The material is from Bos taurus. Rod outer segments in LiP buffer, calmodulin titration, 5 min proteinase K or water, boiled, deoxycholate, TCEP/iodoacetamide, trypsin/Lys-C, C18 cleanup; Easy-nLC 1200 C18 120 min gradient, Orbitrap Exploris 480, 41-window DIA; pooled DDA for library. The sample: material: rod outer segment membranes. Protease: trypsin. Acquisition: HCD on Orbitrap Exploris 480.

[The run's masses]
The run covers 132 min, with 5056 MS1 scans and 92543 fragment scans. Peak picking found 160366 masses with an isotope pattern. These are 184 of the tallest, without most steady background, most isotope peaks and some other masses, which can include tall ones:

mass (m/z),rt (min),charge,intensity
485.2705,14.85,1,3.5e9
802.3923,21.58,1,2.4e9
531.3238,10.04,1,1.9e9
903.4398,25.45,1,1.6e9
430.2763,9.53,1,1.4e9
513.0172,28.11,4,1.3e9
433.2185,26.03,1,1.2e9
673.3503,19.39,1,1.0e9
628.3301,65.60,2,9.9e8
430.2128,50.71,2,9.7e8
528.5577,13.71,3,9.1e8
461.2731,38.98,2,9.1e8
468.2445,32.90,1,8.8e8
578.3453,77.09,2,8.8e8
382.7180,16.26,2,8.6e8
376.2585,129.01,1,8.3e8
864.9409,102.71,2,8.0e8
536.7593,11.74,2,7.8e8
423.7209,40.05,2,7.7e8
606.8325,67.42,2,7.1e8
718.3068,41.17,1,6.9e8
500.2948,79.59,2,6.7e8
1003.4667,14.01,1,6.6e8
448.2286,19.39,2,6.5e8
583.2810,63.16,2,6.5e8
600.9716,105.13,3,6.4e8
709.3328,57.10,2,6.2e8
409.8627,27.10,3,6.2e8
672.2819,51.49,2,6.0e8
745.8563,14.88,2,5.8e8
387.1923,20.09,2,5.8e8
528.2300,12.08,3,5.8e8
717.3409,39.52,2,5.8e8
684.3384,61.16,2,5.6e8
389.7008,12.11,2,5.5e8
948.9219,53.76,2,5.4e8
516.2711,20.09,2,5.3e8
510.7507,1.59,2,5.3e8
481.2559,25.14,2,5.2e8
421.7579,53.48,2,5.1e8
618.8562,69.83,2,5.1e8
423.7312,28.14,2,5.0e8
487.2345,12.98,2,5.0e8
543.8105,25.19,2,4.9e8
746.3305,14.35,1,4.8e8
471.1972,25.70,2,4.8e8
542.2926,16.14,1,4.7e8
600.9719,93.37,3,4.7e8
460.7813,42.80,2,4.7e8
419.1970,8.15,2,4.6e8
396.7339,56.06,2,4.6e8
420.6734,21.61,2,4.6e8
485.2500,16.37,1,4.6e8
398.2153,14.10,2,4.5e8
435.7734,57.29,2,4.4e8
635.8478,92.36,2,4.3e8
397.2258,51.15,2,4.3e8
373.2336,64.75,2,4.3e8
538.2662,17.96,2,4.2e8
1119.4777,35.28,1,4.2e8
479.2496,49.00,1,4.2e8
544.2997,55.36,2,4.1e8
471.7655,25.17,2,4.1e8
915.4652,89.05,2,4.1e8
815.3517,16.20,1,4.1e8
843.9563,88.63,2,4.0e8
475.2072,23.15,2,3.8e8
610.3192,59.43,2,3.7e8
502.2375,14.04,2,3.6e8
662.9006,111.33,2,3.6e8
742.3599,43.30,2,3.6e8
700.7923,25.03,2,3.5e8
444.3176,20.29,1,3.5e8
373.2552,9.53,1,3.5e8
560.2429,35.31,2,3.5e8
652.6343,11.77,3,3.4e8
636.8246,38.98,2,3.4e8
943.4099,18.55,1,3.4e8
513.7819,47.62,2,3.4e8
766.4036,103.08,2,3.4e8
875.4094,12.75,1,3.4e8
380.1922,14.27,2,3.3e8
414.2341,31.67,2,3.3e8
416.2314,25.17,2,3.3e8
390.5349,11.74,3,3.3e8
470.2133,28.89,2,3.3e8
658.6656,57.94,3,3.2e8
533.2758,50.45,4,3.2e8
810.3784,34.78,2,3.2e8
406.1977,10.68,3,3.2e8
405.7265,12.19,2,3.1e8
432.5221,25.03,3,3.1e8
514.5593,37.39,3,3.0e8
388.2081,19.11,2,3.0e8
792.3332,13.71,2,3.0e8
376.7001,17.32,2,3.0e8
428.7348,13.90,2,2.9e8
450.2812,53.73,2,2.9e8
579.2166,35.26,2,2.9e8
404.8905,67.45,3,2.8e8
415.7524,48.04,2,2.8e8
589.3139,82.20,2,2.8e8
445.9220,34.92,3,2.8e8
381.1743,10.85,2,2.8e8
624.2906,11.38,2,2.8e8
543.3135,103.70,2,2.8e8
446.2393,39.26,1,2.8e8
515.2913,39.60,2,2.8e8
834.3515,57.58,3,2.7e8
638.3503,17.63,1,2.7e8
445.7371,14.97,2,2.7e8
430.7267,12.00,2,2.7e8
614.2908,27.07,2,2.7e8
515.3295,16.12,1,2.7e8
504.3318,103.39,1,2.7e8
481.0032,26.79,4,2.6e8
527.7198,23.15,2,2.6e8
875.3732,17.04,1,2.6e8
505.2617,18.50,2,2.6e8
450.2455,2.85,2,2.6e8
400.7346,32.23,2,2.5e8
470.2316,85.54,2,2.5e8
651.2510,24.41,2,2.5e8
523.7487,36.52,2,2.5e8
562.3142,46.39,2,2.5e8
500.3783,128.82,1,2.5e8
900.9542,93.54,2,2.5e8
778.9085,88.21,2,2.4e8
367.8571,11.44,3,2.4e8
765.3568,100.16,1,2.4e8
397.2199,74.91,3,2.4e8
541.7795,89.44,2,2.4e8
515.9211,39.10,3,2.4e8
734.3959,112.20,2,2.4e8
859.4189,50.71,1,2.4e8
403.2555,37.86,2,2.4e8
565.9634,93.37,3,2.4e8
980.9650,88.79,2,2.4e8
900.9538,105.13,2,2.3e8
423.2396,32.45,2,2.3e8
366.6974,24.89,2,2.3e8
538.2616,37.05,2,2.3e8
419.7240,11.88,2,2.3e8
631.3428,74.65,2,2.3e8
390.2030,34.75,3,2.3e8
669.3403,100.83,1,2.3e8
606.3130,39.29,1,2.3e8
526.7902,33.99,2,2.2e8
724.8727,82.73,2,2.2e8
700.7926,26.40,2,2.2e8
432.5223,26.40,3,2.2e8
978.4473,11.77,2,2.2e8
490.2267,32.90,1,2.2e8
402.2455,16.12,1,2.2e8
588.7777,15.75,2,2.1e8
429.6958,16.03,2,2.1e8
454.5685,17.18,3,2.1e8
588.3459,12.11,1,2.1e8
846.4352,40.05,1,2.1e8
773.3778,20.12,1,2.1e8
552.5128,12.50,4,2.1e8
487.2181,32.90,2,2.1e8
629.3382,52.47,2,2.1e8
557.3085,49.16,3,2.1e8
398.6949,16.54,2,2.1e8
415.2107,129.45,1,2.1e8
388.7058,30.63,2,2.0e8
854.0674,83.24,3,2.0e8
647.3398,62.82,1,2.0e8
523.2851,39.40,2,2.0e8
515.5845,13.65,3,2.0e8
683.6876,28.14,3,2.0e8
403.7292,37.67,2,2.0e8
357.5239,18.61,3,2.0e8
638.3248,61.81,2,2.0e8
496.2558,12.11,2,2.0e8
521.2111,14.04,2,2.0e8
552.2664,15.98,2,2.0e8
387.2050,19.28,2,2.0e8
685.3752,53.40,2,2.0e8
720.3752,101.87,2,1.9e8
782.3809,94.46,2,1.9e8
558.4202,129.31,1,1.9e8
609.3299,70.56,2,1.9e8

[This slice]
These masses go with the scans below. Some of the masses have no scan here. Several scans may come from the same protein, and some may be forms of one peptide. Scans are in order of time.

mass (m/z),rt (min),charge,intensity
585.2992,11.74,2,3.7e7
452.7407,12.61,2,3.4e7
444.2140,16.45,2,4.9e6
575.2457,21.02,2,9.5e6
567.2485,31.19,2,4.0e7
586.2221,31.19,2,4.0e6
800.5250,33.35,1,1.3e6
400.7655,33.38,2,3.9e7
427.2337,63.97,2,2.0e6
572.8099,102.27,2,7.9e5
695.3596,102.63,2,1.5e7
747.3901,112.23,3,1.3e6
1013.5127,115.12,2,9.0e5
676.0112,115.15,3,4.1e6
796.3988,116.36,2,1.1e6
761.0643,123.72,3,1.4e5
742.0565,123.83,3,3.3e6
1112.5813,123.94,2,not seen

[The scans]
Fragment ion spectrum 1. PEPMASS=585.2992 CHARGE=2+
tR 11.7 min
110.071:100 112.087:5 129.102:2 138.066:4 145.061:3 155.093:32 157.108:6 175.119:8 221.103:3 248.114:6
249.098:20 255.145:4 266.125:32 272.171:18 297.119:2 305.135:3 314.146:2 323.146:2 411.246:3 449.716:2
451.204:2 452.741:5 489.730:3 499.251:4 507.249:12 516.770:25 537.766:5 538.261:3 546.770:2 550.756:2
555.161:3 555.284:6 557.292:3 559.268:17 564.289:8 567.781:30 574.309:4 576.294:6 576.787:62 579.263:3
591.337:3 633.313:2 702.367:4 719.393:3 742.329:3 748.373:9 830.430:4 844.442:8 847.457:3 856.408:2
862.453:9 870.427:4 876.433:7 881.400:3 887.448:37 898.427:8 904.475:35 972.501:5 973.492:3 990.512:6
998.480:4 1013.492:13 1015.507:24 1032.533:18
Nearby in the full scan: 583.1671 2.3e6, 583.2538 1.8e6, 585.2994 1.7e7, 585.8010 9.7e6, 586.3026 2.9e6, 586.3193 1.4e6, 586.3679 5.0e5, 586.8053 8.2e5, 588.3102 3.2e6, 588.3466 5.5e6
Fragment assignments: y_1+ +R 175.119, y_2+ +P 272.171, y_4+ +YR 591.337, y_5+ +Q 719.393, y_6+ +Q 847.457, y_7+ +G 904.475, y_7++ 452.741, y_8+ +Q 1032.533, y_8++ 516.770, b_2+ +HQ 266.125, b_3+ +G 323.146, b_4+ +Q 451.204, b_5+ +Q 579.263, b_6+ +Y 742.329, b_7+ +R 898.427, b_7++ 449.716, y_1-H2O+ 157.108, y_2-NH3+ 255.145, y_3-NH3+ 411.246, y_4-NH3+ 574.309, y_5-NH3+ 702.367, y_6-NH3+ 830.430, y_7-NH3+ 887.448, y_8-NH3+ 1015.507, b_2-H2O+ 248.114, b_2-NH3+ 249.098, b_3-H2O+ 305.135, b_7-NH3+ 881.400, b_8-NH3++ 489.730, a_7+ 870.427, prec-H2O++ 576.294, prec-NH3++ 576.787, int(QGQ) 314.146, immonium H 110.071, immonium R-NH3 112.087
Best hit: HQGQQYRPR, probability 99%

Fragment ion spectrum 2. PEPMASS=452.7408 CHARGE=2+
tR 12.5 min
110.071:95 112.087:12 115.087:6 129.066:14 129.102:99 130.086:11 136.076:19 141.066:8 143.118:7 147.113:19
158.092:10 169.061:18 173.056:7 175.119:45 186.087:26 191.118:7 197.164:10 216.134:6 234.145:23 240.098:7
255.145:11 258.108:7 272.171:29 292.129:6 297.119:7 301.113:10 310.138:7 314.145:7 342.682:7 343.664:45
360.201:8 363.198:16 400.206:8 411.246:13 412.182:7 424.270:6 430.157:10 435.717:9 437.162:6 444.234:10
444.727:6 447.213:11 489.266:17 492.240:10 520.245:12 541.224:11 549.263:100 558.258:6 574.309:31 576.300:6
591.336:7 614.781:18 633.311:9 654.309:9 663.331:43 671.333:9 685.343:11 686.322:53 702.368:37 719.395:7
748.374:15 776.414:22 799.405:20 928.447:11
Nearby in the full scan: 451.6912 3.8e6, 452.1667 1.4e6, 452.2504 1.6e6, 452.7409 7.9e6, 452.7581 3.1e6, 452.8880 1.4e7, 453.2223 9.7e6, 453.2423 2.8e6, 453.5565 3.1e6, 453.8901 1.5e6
Against scan 1, the neutral mass is about 265.12 Da lighter. Shared peaks include that scan's y_1+, y_2+, y_4+ and y_5+. Shifted by that mass: that scan's b_4+ to 186.087 (b_2+ here), b_5+ to 314.145 (b_3+ here), b_7+ to 633.311 (b_5+ here).
Fragment assignments: y_1+ +R 175.119, y_2+ +P 272.171, y_4+ +YR 591.336, y_5+ +Q 719.395, y_5++ 360.201, b_2+ +GQ 186.087, b_3+ +Q 314.145, b_5+ +YR 633.311, y_2-NH3+ 255.145, y_3-NH3+ 411.246, y_4-NH3+ 574.309, y_5-NH3+ 702.368, b_2-NH3+ 169.061, b_3-NH3+ 297.119, a_2+ 158.092, immonium R-NH3 112.087, immonium Y 136.076
Best hit: GQQYRPR, probability 90%

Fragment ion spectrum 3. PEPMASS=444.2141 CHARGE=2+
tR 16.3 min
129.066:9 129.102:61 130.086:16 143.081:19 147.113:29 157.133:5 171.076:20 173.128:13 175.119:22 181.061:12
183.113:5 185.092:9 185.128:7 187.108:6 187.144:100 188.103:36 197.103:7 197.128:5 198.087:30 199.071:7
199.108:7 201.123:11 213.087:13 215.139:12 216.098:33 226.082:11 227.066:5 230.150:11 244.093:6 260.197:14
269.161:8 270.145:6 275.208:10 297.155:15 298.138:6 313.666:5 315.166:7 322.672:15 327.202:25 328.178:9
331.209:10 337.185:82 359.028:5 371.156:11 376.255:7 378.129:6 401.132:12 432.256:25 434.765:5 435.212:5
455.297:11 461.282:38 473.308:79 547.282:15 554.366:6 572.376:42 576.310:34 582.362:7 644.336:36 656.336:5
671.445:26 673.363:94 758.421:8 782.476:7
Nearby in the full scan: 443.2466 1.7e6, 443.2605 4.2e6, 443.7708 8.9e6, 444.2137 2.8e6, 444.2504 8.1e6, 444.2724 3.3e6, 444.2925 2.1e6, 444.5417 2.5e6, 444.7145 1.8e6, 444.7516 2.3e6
Fragment assignments: y_1+ +R 175.119, y_3+ +GV 331.209, y_4+ +T 432.256, y_5+ +D 547.282, y_6+ +P 644.336, y_6++ 322.672, b_2+ +QD 244.093, y_6-H2O++ 313.666, b_2-H2O+ 226.082, b_2-NH3+ 227.066, a_2+ 216.098, prec-H2O++ 435.212
Best hit: QDPDTGVR, probability 98%

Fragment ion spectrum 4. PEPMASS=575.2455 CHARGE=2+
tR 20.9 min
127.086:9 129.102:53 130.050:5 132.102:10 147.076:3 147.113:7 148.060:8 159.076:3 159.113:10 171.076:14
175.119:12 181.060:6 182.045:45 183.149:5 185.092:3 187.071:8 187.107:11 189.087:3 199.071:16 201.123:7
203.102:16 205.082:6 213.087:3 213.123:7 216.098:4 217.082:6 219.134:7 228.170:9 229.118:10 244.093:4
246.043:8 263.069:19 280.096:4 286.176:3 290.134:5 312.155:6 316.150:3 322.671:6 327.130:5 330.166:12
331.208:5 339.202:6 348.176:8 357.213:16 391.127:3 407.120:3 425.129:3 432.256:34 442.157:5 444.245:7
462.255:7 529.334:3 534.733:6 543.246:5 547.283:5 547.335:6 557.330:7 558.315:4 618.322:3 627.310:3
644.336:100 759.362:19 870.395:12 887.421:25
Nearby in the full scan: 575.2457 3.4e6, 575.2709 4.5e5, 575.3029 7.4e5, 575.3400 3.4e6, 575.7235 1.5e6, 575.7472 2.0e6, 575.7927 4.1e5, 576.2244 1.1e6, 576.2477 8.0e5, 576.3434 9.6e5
Against scan 3, the neutral mass is about 262.06 Da heavier. Recurring here: that scan's y_1+, y_3+, y_4+, y_5+, y_6+ and y_6++.
Fragment assignments: y_1+ +R 175.119, y_3+ +GV 331.208, y_4+ +T 432.256, y_5+ +D 547.283, y_6+ +P 644.336, y_6++ 322.671, y_7+ +D 759.362, y_8+ +Q 887.421, b_2+ +DM(ox) 263.069, b_3+ +Q 391.127, y_6-NH3+ 627.310, y_8-NH3+ 870.395, b_2-CH4SO+ 199.071, b_3-CH4SO+ 327.130, b_4-CH4SO+ 442.157, prec-CH4SO++ 543.246
Best hit: DM(ox)QDPDTGVR, probability 99%

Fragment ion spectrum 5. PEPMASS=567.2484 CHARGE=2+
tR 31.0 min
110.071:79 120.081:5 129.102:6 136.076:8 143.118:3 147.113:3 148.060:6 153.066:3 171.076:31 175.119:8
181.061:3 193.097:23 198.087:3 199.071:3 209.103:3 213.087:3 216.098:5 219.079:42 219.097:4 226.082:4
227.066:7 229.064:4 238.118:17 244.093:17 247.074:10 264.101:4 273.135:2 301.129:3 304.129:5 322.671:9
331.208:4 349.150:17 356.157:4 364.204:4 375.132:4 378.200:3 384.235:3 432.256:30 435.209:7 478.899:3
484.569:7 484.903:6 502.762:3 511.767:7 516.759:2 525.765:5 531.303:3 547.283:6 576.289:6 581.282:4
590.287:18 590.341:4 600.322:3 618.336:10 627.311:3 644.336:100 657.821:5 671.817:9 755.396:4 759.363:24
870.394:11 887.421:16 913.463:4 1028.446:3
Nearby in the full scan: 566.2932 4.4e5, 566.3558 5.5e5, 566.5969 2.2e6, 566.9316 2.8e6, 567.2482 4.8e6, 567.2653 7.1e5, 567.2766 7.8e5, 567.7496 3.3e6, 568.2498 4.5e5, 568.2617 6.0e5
Relative to scan 4, the neutral mass is about 15.99 Da lighter. The peaks in common include that scan's y_1+, y_3+, y_4+, y_5+, y_6+, y_6++, y_7+ and y_8+. Shifted by that mass: scan 4's b_2+ to 247.074, b_3+ to 375.132.
Fragment assignments: y_1+ +R 175.119, y_3+ +GV 331.208, y_4+ +T 432.256, y_5+ +D 547.283, y_6+ +P 644.336, y_6++ 322.671, y_7+ +D 759.363, y_8+ +Q 887.421, b_2+ +DM 247.074, b_3+ +Q 375.132, y_6-NH3+ 627.311, y_8-NH3+ 870.394, y_8-H2O++ 435.209, b_2-H2O+ 229.064, a_2+ 219.079, int(DP) 213.087, int(QD-CO) 216.098, int(QD) 244.093
Best hit: DMQDPDTGVR, probability 99%

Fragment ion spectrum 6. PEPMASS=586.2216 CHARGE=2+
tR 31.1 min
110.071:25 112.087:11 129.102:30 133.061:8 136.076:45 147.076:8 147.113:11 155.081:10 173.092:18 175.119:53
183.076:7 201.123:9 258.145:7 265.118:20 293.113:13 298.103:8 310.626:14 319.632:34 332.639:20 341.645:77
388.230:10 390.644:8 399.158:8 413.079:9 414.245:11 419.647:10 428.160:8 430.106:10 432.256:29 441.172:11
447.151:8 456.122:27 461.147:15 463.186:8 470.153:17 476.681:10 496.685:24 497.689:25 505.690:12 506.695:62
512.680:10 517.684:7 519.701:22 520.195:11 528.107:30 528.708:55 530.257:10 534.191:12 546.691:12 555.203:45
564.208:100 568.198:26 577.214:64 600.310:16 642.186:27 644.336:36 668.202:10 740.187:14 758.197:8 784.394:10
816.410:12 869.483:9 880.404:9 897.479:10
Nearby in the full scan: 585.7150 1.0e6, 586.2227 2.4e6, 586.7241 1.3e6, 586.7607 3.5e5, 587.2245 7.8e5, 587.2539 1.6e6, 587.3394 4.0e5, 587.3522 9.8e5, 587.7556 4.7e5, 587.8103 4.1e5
Fragment assignments: no assignments
Best hit: unassigned

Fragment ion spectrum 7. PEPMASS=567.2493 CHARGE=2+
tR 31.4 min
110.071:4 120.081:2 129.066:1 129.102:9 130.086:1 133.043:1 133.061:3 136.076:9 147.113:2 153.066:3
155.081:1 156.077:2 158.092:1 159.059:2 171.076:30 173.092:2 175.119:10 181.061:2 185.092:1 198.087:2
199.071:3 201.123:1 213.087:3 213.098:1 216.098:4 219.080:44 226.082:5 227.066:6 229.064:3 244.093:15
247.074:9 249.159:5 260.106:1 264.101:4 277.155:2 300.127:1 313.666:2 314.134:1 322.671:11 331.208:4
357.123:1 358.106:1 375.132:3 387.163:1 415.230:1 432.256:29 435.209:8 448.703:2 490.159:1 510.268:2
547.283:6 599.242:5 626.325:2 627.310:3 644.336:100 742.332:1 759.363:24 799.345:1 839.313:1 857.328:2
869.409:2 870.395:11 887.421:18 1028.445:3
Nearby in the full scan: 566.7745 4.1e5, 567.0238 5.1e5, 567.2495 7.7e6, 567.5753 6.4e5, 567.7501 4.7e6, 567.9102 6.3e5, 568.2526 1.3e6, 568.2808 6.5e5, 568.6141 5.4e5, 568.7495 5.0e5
Same precursor as scan 5 and at about the same time. The peaks in common include that scan's y_1+, y_3+, y_4+, y_5+, y_6+, y_6++, y_7+ and y_8+.
Fragment assignments: y_1+ +R 175.119, y_3+ +GV 331.208, y_4+ +T 432.256, y_5+ +D 547.283, y_6+ +P 644.336, y_6++ 322.671, y_7+ +D 759.363, y_8+ +Q 887.421, b_2+ +DM 247.074, b_3+ +Q 375.132, b_4+ +D 490.159, y_1-NH3+ 158.092, y_4-NH3+ 415.230, y_6-H2O+ 626.325, y_6-NH3+ 627.310, y_6-H2O++ 313.666, y_7-NH3+ 742.332, y_8-H2O+ 869.409, y_8-NH3+ 870.395, y_8-H2O++ 435.209, b_2-H2O+ 229.064, b_3-H2O+ 357.123, b_3-NH3+ 358.106, a_2+ 219.080, int(DP-CO) 185.092, int(DP) 213.087, int(QD-CO) 216.098, int(QD) 244.093, int(MQ) 260.106, int(PDT) 314.134
Best hit: DMQDPDTGVR, probability 99%

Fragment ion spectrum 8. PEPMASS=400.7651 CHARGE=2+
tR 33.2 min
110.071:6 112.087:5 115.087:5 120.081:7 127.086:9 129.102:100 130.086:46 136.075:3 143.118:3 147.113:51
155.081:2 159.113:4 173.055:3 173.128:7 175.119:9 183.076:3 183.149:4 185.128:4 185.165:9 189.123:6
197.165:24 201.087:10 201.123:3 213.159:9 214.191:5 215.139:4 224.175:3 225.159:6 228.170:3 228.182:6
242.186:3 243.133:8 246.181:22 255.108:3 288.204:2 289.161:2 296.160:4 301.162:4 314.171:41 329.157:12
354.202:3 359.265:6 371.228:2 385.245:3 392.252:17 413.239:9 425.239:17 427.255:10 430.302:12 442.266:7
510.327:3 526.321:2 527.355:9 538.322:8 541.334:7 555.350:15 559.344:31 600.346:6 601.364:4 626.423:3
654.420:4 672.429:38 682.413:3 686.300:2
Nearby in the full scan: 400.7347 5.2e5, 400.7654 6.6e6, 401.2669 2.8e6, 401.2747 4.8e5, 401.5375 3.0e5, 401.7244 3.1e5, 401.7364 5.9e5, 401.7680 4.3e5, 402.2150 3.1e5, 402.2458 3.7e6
Fragment assignments: y_1+ +K 147.113, y_2+ +V 246.181, y_3+ +L 359.265, y_4+ +A 430.302, y_5+ +E 559.344, y_6+ +I 672.429, b_2+ +KI 242.186, b_3+ +E 371.228, b_4+ +A 442.266, b_5+ +L 555.350, b_6+ +V 654.420, y_1-H2O+ 129.102, y_1-NH3+ 130.086, y_2-H2O+ 228.170, y_5-H2O+ 541.334, b_2-H2O+ 224.175, b_2-NH3+ 225.159, b_3-NH3+ 354.202, b_4-NH3+ 425.239, b_5-NH3+ 538.322, a_2+ 214.191, a_5+ 527.355, a_6+ 626.423, prec-NH3++ 392.252, int(EA-H2O) 183.076, int(AL) 185.128, int(LV-CO) 185.165, int(EA) 201.087, int(LV) 213.159, int(IE-CO) 215.139, int(IE) 243.133, int(IEA-H2O) 296.160, int(IEA) 314.171, int(EALV) 413.239, int(IEAL) 427.255
Best hit: KIEALVK, probability 99%

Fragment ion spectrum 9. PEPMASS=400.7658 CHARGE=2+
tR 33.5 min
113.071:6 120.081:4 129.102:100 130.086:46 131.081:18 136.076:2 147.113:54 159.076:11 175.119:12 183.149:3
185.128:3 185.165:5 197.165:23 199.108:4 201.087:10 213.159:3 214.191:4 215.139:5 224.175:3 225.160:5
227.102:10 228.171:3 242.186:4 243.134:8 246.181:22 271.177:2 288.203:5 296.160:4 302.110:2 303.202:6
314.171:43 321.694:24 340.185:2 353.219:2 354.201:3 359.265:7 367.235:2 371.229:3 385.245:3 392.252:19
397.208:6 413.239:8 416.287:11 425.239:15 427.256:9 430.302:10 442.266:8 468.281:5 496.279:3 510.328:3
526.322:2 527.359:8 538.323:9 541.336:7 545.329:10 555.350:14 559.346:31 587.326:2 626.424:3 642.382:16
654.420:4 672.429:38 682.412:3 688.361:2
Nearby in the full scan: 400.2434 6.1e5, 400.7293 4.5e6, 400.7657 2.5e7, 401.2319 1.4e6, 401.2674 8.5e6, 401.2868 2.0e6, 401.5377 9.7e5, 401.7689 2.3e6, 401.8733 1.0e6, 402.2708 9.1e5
Same precursor as scan 8 and at about the same time. The peaks in common include scan 8's b_5+, b_6+, y_1+, y_2+, y_3+, y_4+, y_5+ and y_6+.
Fragment assignments: y_1+ +K 147.113, y_2+ +V 246.181, y_3+ +L 359.265, y_4+ +A 430.302, y_5+ +E 559.346, y_6+ +I 672.429, b_2+ +KI 242.186, b_3+ +E 371.229, b_4+ +A 442.266, b_5+ +L 555.350, b_6+ +V 654.420, y_1-H2O+ 129.102, y_1-NH3+ 130.086, y_2-H2O+ 228.171, y_5-H2O+ 541.336, b_2-H2O+ 224.175, b_2-NH3+ 225.160, b_3-H2O+ 353.219, b_3-NH3+ 354.201, b_4-NH3+ 425.239, b_5-NH3+ 538.323, a_2+ 214.191, a_5+ 527.359, a_6+ 626.424, prec-NH3++ 392.252, int(AL) 185.128, int(LV-CO) 185.165, int(EA) 201.087, int(LV) 213.159, int(IE-CO) 215.139, int(IE) 243.134, int(IEA-H2O) 296.160, int(IEA) 314.171, int(EALV) 413.239, int(IEAL) 427.256
Best hit: KIEALVK, probability 99%

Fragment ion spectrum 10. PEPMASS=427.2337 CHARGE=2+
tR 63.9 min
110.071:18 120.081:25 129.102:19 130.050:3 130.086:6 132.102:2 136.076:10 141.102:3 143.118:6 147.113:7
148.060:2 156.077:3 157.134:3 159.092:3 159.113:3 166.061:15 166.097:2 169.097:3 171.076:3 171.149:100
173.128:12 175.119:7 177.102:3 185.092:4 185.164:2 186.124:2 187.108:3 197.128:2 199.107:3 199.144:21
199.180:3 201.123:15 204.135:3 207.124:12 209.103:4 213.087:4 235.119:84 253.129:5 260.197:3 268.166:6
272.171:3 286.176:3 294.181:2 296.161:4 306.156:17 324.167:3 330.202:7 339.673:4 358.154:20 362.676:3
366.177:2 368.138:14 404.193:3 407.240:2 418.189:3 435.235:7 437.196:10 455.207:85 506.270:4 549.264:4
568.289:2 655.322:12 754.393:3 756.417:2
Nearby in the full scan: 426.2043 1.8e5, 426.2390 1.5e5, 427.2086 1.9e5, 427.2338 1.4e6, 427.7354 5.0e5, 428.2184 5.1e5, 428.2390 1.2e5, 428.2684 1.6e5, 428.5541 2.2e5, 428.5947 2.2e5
Fragment assignments: y_3+ +HAM 358.154, y_4+ +P 455.207, y_5+ +I 568.289, y_6+ +S 655.322, y_7+ +V 754.393, b_2+ +VV 199.144, b_3+ +S 286.176, y_4-H2O+ 437.196, b_3-H2O+ 268.166, a_2+ 171.149, int(VS-CO) 159.113, int(VS-H2O) 169.097, int(SI-CO) 173.128, int(VS) 187.108, int(SI) 201.123, int(PH-CO) 207.124, int(HA) 209.103, int(PH) 235.119, int(PHA) 306.156, int(SIPH) 435.235, immonium H 110.071
Best hit: VVSIPHAM, probability 98%

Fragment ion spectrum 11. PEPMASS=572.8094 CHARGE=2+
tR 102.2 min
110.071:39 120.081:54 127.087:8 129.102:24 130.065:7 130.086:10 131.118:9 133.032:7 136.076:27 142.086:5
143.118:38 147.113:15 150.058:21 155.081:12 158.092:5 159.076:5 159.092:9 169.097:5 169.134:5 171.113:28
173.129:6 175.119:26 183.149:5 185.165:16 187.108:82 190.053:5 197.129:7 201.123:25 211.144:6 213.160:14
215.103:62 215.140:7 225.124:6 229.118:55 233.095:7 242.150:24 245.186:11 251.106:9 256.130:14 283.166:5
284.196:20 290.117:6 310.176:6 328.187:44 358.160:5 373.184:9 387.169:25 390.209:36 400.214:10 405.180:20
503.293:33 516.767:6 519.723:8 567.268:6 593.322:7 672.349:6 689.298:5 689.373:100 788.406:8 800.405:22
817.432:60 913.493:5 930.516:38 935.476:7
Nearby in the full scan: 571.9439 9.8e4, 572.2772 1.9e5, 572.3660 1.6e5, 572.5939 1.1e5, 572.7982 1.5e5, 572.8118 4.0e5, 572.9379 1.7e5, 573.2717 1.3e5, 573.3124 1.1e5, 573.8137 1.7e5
Fragment assignments: y_1+ +R 175.119, y_3+ +SQ 390.209, y_4+ +I 503.293, y_5+ +W 689.373, y_6+ +Q 817.432, y_7+ +L 930.516, b_2+ +DV 215.103, b_3+ +L 328.187, y_1-NH3+ 158.092, y_3-NH3+ 373.184, y_5-NH3+ 672.349, y_6-NH3+ 800.405, y_6-H2O++ 400.214, y_7-NH3+ 913.493, b_3-H2O+ 310.176, a_2+ 187.108, int(IS-CO) 173.129, int(VL-CO) 185.165, int(IS) 201.123, int(VL) 213.160, int(LQ) 242.150, immonium W 159.092
Best hit: DVLQWISQR, probability 99%

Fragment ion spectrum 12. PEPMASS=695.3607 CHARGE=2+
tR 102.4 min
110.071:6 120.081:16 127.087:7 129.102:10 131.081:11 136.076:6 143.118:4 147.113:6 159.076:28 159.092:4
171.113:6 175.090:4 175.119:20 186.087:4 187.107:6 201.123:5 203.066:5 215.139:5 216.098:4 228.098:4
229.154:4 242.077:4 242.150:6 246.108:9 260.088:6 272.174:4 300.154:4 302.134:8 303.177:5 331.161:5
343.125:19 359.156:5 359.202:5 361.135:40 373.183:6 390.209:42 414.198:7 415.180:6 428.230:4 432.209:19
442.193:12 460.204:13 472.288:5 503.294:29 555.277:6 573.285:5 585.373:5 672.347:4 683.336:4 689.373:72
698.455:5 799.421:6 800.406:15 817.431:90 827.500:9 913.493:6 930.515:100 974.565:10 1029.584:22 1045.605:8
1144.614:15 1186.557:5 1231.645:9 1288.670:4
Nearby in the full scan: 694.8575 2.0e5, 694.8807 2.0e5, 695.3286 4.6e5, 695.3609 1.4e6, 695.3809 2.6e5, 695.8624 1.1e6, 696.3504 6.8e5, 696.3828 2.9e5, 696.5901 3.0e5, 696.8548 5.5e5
Compared with scan 11, the neutral mass is about 245.10 Da heavier. Recurring here: scan 11's y_1+, y_3+, y_4+, y_5+, y_6+ and y_7+. Shifted by that mass: scan 11's b_2+ to 460.204 (b_5+ here), b_3+ to 573.285 (b_6+ here).
Fragment assignments: y_1+ +R 175.119, y_2+ +Q 303.177, y_3+ +S 390.209, y_4+ +I 503.294, y_5+ +W 689.373, y_6+ +Q 817.431, y_7+ +L 930.515, y_8+ +V 1029.584, y_9+ +D 1144.614, y_10+ +S 1231.645, y_11+ +G 1288.670, b_2+ +TG 159.076, b_3+ +S 246.108, b_4+ +D 361.135, b_5+ +V 460.204, b_6+ +L 573.285, y_3-NH3+ 373.183, y_5-NH3+ 672.347, y_6-H2O+ 799.421, y_6-NH3+ 800.406, y_7-NH3+ 913.493, b_3-H2O+ 228.098, b_4-H2O+ 343.125, b_5-H2O+ 442.193, b_6-H2O+ 555.277, b_7-H2O+ 683.336, a_2+ 131.081, a_5+ 432.209, int(IS) 201.123, int(SD) 203.066, int(SQ) 216.098, int(GSD-H2O) 242.077, int(LQ) 242.150, int(GSD) 260.088, int(SDV) 302.134, int(GSDV) 359.156, int(LQW) 428.230, immonium W 159.092
Best hit: TGSDVLQWISQR, probability 99%

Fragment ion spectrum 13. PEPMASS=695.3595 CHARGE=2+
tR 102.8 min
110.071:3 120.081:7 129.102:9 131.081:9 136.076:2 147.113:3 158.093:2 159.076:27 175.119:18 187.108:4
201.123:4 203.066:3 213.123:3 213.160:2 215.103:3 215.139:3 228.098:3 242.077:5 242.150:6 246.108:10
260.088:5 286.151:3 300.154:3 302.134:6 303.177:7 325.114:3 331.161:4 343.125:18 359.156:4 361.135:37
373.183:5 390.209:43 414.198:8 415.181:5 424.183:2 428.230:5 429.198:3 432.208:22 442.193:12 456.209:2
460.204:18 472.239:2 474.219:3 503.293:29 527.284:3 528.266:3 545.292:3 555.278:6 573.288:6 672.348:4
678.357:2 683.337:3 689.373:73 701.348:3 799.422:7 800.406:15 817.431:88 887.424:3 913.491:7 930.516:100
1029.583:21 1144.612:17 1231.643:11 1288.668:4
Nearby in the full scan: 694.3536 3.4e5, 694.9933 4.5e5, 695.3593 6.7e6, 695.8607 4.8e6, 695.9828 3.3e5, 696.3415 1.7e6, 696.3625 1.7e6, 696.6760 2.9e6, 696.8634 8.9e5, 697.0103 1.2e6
Same precursor as scan 12 and at about the same time. Shared peaks include that scan's y_4+, y_5+, y_6+, y_7+, y_8+, y_9+, y_10+ and y_11+.
Fragment assignments: y_1+ +R 175.119, y_2+ +Q 303.177, y_3+ +S 390.209, y_4+ +I 503.293, y_5+ +W 689.373, y_6+ +Q 817.431, y_7+ +L 930.516, y_8+ +V 1029.583, y_9+ +D 1144.612, y_10+ +S 1231.643, y_11+ +G 1288.668, b_2+ +TG 159.076, b_3+ +S 246.108, b_4+ +D 361.135, b_5+ +V 460.204, b_6+ +L 573.288, b_7+ +Q 701.348, b_8+ +W 887.424, y_1-NH3+ 158.093, y_2-NH3+ 286.151, y_3-NH3+ 373.183, y_5-NH3+ 672.348, y_6-H2O+ 799.422, y_6-NH3+ 800.406, y_7-NH3+ 913.491, b_3-H2O+ 228.098, b_4-H2O+ 343.125, b_5-H2O+ 442.193, b_6-H2O+ 555.278, b_7-H2O+ 683.337, a_2+ 131.081, a_5+ 432.208, a_6+ 545.292, int(DV-CO) 187.108, int(IS) 201.123, int(SD) 203.066, int(VL) 213.160, int(DV) 215.103, int(GSD-H2O) 242.077, int(LQ) 242.150, int(GSD) 260.088, int(SDV) 302.134, int(GSDV) 359.156, int(LQW) 428.230
Best hit: TGSDVLQWISQR, probability 99%

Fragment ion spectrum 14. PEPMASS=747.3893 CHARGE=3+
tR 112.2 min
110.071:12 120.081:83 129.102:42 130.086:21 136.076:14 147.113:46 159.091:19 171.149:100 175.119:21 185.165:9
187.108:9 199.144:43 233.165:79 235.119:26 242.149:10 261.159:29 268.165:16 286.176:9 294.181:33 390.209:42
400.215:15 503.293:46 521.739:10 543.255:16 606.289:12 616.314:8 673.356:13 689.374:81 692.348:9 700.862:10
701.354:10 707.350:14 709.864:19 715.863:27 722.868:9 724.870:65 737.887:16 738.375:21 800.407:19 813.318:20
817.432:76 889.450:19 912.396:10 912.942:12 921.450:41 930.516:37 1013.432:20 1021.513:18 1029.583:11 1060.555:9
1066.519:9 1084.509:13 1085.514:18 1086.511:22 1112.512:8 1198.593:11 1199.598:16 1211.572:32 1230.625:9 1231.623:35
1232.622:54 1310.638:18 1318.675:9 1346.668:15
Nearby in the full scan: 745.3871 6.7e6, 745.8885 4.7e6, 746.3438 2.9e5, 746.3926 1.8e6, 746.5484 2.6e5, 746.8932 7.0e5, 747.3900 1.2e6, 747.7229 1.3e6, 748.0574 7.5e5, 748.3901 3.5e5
Relative to scan 12, this peptide measures about 850.44 Da heavier. The peaks in common include scan 12's y_1+, y_3+, y_4+, y_5+, y_6+, y_7+ and y_8+. Shifted by that mass: scan 12's b_4+ to 1211.572 (b_12+ here), b_5+ to 1310.638 (b_13+ here).
Fragment assignments: y_1+ +R 175.119, y_3+ +SQ 390.209, y_4+ +I 503.293, y_5+ +W 689.374, y_6+ +Q 817.432, y_7+ +L 930.516, y_8+ +V 1029.583, y_16++ 921.450, y_18++ +SI 1021.513, b_2+ +VV 199.144, b_3+ +S 286.176, b_12+ 1211.572, b_12++ 606.289, b_13+ +V 1310.638, y_6-NH3+ 800.407, y_6-H2O++ 400.215, y_16-CH4SO++ 889.450, y_16-NH3++ 912.942, b_3-H2O+ 268.165, a_2+ 171.149, int(VS) 187.108, int(PH) 235.119, int(LQ) 242.149, immonium H 110.071, immonium W 159.091
Best hit: VVSIPHAM(ox)TGSDVLQWISQR, probability 99%

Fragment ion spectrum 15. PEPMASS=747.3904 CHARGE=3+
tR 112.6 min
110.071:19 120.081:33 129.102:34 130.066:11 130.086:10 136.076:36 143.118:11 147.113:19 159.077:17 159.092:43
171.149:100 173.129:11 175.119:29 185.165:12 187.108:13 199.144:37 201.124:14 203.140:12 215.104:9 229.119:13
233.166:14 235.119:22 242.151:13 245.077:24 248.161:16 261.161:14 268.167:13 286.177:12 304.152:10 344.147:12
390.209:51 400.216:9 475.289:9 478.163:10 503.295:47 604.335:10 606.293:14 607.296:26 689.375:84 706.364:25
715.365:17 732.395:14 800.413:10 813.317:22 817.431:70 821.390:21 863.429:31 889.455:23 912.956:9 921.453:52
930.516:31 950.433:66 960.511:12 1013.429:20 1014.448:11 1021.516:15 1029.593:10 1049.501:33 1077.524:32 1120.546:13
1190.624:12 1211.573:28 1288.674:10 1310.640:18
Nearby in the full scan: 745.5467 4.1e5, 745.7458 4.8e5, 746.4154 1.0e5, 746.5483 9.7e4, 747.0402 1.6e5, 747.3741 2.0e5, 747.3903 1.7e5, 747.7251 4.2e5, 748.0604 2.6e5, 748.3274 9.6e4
The same precursor as scan 14 and at about the same time. The peaks in common include scan 14's y_3+, y_4+, y_5+, y_6+, y_7+, y_8+, y_16++ and y_18++.
Fragment assignments: y_1+ +R 175.119, y_3+ +SQ 390.209, y_4+ +I 503.295, y_5+ +W 689.375, y_6+ +Q 817.431, y_7+ +L 930.516, y_8+ +V 1029.593, y_11+ +GSD 1288.674, y_16++ 921.453, y_18++ +SI 1021.516, b_2+ +VV 199.144, b_3+ +S 286.177, b_12+ 1211.573, b_12++ 606.293, b_13+ +V 1310.640, y_6-NH3+ 800.413, y_6-H2O++ 400.216, y_16-CH4SO++ 889.455, b_3-H2O+ 268.167, a_2+ 171.149, int(TG) 159.077, int(SI-CO) 173.129, int(VS) 187.108, int(SI) 201.124, int(DV) 215.104, int(PH) 235.119, int(LQ) 242.151, immonium H 110.071, immonium W 159.092
Best hit: VVSIPHAM(ox)TGSDVLQWISQR, probability 99%
Another precursor seems to contribute: HVQNQVDEVIDVMQENITK (3+, m/z 747.04): y_1+ 147.113, y_2+ 248.161, y_4+ 475.289, y_5+ 604.335, b_5+ 607.296, b_6+ 706.364, b_7+ 821.390, y_7+ 863.429, b_8+ 950.433, b_9+ 1049.501, y_9+ 1077.524

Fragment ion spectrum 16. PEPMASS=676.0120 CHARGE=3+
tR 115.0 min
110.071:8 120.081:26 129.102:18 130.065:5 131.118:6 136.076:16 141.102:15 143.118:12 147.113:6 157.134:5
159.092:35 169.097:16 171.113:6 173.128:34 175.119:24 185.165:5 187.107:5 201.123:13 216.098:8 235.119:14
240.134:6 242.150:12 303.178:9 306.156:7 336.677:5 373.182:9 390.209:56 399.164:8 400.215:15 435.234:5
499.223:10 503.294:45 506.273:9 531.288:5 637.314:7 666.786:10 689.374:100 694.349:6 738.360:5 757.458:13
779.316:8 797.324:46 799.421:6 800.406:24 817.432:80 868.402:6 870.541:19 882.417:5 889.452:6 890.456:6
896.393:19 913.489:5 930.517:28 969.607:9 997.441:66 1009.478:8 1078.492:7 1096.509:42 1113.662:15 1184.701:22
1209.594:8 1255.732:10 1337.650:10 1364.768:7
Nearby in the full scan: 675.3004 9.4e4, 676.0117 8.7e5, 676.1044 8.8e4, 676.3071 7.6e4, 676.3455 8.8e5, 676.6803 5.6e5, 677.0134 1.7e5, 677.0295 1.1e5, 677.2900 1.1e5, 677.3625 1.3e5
Against scan 12, the neutral mass is about 636.31 Da heavier. Recurring here: scan 12's y_1+, y_2+, y_3+, y_4+, y_5+, y_6+ and y_7+. Moved by the same mass: that scan's b_3+ to 882.417 (b_9+ here), b_4+ to 997.441 (b_10+ here), b_5+ to 1096.509 (b_11+ here), b_6+ to 1209.594 (b_12+ here).
Fragment assignments: y_1+ +R 175.119, y_2+ +Q 303.178, y_3+ +S 390.209, y_4+ +I 503.294, y_5+ +W 689.374, y_6+ +Q 817.432, y_7+ +L 930.517, b_2+ +SI 201.123, b_4+ +PH 435.234, b_5+ +A 506.273, b_6+ +M 637.314, b_7+ +T 738.360, b_9+ +GS 882.417, b_10+ +D 997.441, b_10++ 499.223, b_11+ +V 1096.509, b_12+ +L 1209.594, b_13+ +Q 1337.650, y_3-NH3+ 373.182, y_5-NH3++ 336.677, y_6-H2O+ 799.421, y_6-NH3+ 800.406, y_6-H2O++ 400.215, y_7-NH3+ 913.489, b_11-H2O+ 1078.492, a_2+ 173.128, int(SQ) 216.098, int(PH) 235.119, int(LQ) 242.150, int(PHA) 306.156, immonium H 110.071, immonium W 159.092
Best hit: SIPHAMTGSDVLQWISQR, probability 99%

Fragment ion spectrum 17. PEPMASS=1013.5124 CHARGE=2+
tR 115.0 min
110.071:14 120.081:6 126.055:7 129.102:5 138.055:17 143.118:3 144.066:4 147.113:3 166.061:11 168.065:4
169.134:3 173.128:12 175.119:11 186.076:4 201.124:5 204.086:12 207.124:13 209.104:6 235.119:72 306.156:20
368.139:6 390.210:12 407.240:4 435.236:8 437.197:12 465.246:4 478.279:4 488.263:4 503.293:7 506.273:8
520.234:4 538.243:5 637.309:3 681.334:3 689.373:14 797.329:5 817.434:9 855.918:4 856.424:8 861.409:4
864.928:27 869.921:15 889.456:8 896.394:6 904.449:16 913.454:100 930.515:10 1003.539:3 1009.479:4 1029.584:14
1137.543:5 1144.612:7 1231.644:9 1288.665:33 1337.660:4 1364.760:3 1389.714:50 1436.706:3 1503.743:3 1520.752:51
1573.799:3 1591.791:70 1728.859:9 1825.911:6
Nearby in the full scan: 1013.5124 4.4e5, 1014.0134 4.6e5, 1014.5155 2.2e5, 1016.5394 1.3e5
Same neutral mass as scan 16, at another charge and at about the same time. The peaks in common include scan 16's b_6+, b_13+, y_1+, y_3+, y_4+, y_5+, y_6+ and y_7+.
Fragment assignments: y_1+ +R 175.119, y_3+ +SQ 390.210, y_4+ +I 503.293, y_5+ +W 689.373, y_6+ +Q 817.434, y_7+ +L 930.515, y_8+ +V 1029.584, y_9+ +D 1144.612, y_10+ +S 1231.644, y_11+ +G 1288.665, y_12+ +T 1389.714, y_13+ +M 1520.752, y_14+ +A 1591.791, y_15+ +H 1728.859, y_15++ 864.928, y_16+ +P 1825.911, y_16++ 913.454, b_2+ +SI 201.124, b_4+ +PH 435.236, b_5+ +A 506.273, b_6+ +M 637.309, b_13+ 1337.660, y_15-H2O++ 855.918, y_16-H2O++ 904.449, b_5-H2O+ 488.263, a_2+ 173.128, a_4+ 407.240, a_5+ 478.279, int(PH-CO) 207.124, int(HA) 209.104, int(PH) 235.119, int(PHA) 306.156, int(PHAM) 437.197, int(PHAMT) 538.243, immonium H 110.071
Best hit: SIPHAMTGSDVLQWISQR, probability 99%

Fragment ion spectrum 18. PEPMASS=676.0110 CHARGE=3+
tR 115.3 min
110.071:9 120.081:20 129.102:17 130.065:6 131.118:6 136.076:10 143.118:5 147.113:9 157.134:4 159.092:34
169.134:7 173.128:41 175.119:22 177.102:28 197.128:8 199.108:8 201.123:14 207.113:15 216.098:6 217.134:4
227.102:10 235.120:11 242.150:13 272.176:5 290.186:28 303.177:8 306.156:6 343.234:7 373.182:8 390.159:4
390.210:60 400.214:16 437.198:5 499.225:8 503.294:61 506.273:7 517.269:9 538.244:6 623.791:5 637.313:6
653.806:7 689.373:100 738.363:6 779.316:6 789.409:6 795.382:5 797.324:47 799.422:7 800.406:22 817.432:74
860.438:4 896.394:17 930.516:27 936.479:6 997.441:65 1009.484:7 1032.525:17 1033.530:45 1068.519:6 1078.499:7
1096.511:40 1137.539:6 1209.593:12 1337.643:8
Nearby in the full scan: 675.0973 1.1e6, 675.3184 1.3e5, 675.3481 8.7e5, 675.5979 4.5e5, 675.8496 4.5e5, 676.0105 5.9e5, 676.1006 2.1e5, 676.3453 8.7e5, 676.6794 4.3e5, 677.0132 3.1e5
Same neutral mass as scan 17, at another charge and at about the same time. Shared peaks include that scan's b_6+, b_13+, y_1+, y_3+, y_4+, y_5+, y_6+ and y_7+.
Fragment assignments: y_1+ +R 175.119, y_2+ +Q 303.177, y_3+ +S 390.210, y_4+ +I 503.294, y_5+ +W 689.373, y_6+ +Q 817.432, y_7+ +L 930.516, b_2+ +SI 201.123, b_5+ +PHA 506.273, b_6+ +M 637.313, b_7+ +T 738.363, b_8+ +G 795.382, b_10+ +SD 997.441, b_10++ 499.225, b_11+ +V 1096.511, b_12+ +L 1209.593, b_13+ +Q 1337.643, y_3-NH3+ 373.182, y_6-H2O+ 799.422, y_6-NH3+ 800.406, y_6-H2O++ 400.214, b_11-H2O+ 1078.499, a_2+ 173.128, a_11+ 1068.519, int(SQ) 216.098, int(PH) 235.120, int(LQ) 242.150, int(PHA) 306.156, int(PHAM) 437.198, int(PHAMT) 538.244, immonium H 110.071, immonium W 159.092
Best hit: SIPHAMTGSDVLQWISQR, probability 99%

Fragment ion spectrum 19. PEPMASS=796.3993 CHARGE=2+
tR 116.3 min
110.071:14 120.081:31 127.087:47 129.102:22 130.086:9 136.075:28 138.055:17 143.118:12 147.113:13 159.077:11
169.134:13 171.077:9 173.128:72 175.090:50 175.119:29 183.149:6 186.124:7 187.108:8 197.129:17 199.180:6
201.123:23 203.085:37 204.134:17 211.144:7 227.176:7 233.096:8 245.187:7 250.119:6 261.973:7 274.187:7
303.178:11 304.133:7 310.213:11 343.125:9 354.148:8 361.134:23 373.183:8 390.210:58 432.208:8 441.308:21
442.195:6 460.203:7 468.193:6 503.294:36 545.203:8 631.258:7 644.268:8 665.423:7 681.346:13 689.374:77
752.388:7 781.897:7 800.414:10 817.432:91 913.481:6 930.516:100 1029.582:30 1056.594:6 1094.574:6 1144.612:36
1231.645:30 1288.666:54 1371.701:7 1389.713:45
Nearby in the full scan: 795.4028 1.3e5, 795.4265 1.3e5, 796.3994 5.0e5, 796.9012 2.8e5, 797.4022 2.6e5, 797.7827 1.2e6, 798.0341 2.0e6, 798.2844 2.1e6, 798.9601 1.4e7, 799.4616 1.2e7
Relative to scan 12, this peptide measures about 202.08 Da heavier. The peaks in common include scan 12's y_4+, y_5+, y_6+, y_7+, y_8+, y_9+, y_10+ and y_11+.
Fragment assignments: y_1+ +R 175.119, y_2+ +Q 303.178, y_3+ +S 390.210, y_4+ +I 503.294, y_5+ +W 689.374, y_6+ +Q 817.432, y_7+ +L 930.516, y_8+ +V 1029.582, y_9+ +D 1144.612, y_10+ +S 1231.645, y_11+ +G 1288.666, y_12+ +T 1389.713, b_2+ +AM 203.085, b_3+ +T 304.133, y_3-NH3+ 373.183, y_7-NH3+ 913.481, y_12-H2O+ 1371.701, b_6-H2O+ 545.203, b_7-H2O+ 644.268, a_2+ 175.090, int(TG) 159.077, int(IS-CO) 173.128, int(IS) 201.123, int(MT) 233.096, int(TGSD) 361.134
Best hit: AMTGSDVLQWISQR, probability 99%

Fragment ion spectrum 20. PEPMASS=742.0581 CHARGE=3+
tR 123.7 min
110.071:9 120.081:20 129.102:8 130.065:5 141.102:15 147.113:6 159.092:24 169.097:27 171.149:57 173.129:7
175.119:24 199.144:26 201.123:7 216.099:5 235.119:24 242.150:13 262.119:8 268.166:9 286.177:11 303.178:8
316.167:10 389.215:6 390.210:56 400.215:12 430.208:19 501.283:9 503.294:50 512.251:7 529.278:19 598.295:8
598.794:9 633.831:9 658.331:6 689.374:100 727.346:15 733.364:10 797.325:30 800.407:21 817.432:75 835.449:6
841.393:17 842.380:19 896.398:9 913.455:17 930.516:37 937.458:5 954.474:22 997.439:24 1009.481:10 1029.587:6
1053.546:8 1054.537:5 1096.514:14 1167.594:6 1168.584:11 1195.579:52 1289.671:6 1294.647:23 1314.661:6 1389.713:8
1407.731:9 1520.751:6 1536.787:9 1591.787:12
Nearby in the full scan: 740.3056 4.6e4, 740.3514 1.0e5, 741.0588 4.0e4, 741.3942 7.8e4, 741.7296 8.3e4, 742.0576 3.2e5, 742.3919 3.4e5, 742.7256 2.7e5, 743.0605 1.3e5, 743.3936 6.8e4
Compared with scan 14, this peptide measures about 15.99 Da lighter. Recurring here: that scan's b_3+, y_1+, y_3+, y_4+, y_5+, y_6+, y_7+ and y_8+. Moved by the same mass, divided by the ion's charge: scan 14's b_12+ to 1195.579, b_12++ to 598.295, b_13+ to 1294.647, y_16++ to 913.455.
Fragment assignments: y_1+ +R 175.119, y_2+ +Q 303.178, y_3+ +S 390.210, y_4+ +I 503.294, y_5+ +W 689.374, y_6+ +Q 817.432, y_7+ +L 930.516, y_8+ +V 1029.587, y_12+ 1389.713, y_13+ +M 1520.751, y_14+ +A 1591.787, y_16++ +PH 913.455, b_2+ +VV 199.144, b_3+ +S 286.177, b_8+ 835.449, b_12+ 1195.579, b_12++ 598.295, b_13+ +V 1294.647, b_14+ +L 1407.731, y_6-NH3+ 800.407, y_6-H2O++ 400.215, y_19-NH3++ 1054.537, b_3-H2O+ 268.166, a_2+ 171.149, int(SI-CO) 173.129, int(SI) 201.123, int(SQ) 216.099, int(PH) 235.119, int(LQ) 242.150, immonium H 110.071, immonium W 159.092, b_12++ isotope 598.794
Best hit: VVSIPHAMTGSDVLQWISQR, probability 99%

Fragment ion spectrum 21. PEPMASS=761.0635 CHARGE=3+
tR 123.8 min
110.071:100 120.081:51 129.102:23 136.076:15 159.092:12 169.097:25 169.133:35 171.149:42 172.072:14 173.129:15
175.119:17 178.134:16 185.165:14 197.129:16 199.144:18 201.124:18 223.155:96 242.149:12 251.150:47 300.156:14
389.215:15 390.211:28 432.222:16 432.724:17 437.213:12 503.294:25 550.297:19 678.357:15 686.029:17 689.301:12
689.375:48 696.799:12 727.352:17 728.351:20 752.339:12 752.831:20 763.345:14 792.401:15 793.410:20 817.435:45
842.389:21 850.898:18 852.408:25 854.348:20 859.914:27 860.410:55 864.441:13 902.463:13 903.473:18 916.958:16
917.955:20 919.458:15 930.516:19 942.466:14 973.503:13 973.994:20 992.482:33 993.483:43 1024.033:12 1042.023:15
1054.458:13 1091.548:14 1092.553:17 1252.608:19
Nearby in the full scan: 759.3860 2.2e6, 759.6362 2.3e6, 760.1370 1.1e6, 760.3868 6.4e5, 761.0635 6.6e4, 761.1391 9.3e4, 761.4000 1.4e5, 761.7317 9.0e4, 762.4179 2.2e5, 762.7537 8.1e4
Fragment assignments: y_1+ +R 175.119, y_3+ +SQ 390.211, y_4+ +I 503.294, y_5+ +W 689.375, y_6+ +Q 817.435, y_7+ +L 930.516, y_18++ 1042.023, y_19++ +V 1091.548, b_2+ +VV 199.144, b_12+ 1252.608, a_2+ 171.149, immonium H 110.071, immonium W 159.092
Best hit: VVSIPH(cam)AMTGSDVLQWISQR, probability 25%; VVSIPHAM(cam)TGSDVLQWISQR, probability 5%
Same sequence; the site is what is uncertain.

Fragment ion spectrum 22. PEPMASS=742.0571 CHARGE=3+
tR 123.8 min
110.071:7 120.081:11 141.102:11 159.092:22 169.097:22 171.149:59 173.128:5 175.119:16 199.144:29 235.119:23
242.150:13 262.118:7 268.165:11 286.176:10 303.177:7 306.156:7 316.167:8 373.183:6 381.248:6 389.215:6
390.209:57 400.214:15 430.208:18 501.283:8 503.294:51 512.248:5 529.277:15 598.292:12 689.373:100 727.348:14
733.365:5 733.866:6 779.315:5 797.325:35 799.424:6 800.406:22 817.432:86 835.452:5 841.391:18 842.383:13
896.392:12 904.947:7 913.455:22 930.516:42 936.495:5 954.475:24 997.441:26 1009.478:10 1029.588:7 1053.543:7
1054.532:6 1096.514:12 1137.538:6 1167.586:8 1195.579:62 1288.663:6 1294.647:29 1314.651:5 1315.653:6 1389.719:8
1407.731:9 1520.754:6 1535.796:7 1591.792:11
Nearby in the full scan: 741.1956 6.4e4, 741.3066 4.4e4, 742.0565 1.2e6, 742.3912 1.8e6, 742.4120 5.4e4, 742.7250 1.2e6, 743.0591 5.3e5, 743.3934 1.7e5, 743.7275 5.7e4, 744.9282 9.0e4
Same precursor as scan 20 and at about the same time. Recurring here: that scan's y_5+, y_6+, y_7+, y_8+, y_12+, y_13+, y_14+ and y_16++.
Fragment assignments: y_1+ +R 175.119, y_2+ +Q 303.177, y_3+ +S 390.209, y_4+ +I 503.294, y_5+ +W 689.373, y_6+ +Q 817.432, y_7+ +L 930.516, y_8+ +V 1029.588, y_11+ +GSD 1288.663, y_12+ +T 1389.719, y_13+ +M 1520.754, y_14+ +A 1591.792, y_16++ +PH 913.455, b_2+ +VV 199.144, b_3+ +S 286.176, b_8+ 835.452, b_9+ +T 936.495, b_12+ +GSD 1195.579, b_12++ 598.292, b_13+ +V 1294.647, b_14+ +L 1407.731, b_15+ +Q 1535.796, y_3-NH3+ 373.183, y_6-H2O+ 799.424, y_6-NH3+ 800.406, y_6-H2O++ 400.214, y_16-NH3++ 904.947, y_19-NH3++ 1054.532, b_3-H2O+ 268.165, b_4-H2O+ 381.248, a_2+ 171.149, a_12+ 1167.586, int(PH) 235.119, int(LQ) 242.150, int(PHA) 306.156, immonium H 110.071, immonium W 159.092
Best hit: VVSIPHAMTGSDVLQWISQR, probability 99%

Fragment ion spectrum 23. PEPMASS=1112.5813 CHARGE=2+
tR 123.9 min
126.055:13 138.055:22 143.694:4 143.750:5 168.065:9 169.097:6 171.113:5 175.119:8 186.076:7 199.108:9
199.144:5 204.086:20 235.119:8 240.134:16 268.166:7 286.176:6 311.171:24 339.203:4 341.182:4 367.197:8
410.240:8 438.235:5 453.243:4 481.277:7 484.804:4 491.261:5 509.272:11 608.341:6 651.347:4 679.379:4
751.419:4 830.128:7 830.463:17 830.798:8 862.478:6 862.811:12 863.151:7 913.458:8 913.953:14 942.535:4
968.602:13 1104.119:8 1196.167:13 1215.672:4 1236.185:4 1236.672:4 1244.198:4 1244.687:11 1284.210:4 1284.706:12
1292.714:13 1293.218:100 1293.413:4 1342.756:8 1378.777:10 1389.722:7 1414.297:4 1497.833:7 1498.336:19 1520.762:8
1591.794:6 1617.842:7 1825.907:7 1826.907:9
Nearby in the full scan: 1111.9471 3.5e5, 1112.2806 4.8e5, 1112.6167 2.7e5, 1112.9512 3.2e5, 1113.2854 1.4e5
The same neutral mass as scan 22, at another charge and at about the same time. Shared peaks include that scan's b_2+, b_3+, y_1+, y_12+, y_13+, y_14+ and y_16++.
Fragment assignments: y_1+ +R 175.119, y_12+ 1389.722, y_13+ +M 1520.762, y_14+ +A 1591.794, y_16+ +PH 1825.907, y_16++ 913.458, b_2+ +VV 199.144, b_3+ +S 286.176, b_3-H2O+ 268.166, y_16++ isotope 913.953, y_16+ isotope 1826.907
Best hit: VVSIPHAMTGSDVLQWISQR, probability 90%

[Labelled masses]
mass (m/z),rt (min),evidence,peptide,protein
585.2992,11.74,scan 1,HQGQQYRPR,RGS9
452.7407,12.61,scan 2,GQQYRPR,RGS9
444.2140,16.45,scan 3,QDPDTGVR,RGS9
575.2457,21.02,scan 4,DM(ox)QDPDTGVR,RGS9
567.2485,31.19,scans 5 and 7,DMQDPDTGVR,RGS9
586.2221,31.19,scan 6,unassigned,-
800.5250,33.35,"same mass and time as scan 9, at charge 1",KIEALVK,RGS9
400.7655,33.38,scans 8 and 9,KIEALVK,RGS9
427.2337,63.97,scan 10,VVSIPHAM,RGS9
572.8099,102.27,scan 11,DVLQWISQR,RGS9
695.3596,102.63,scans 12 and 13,TGSDVLQWISQR,RGS9
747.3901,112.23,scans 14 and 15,VVSIPHAM(ox)TGSDVLQWISQR,RGS9
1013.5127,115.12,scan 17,SIPHAMTGSDVLQWISQR,RGS9
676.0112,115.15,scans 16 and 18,SIPHAMTGSDVLQWISQR,RGS9
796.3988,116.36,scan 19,AMTGSDVLQWISQR,RGS9
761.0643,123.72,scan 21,VVSIPH(cam)AMTGSDVLQWISQR (only a guess),"RGS9, if the peptide is right"
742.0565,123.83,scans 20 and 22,VVSIPHAMTGSDVLQWISQR,RGS9
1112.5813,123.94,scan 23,VVSIPHAMTGSDVLQWISQR,RGS9

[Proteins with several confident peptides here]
- Scans 1, 2, 3, 4, 5, 7, 8, 9, 10, 11, 12, 13, 14, 15, 16, 17, 18, 19, 20, 22 and 23: 11 peptides of Regulator of G-protein signaling 9 (RGS9, O46469). These scans cover residues 5-13, 19-35 and 43-62 of its 484 residues. Scan 21 may belong here too.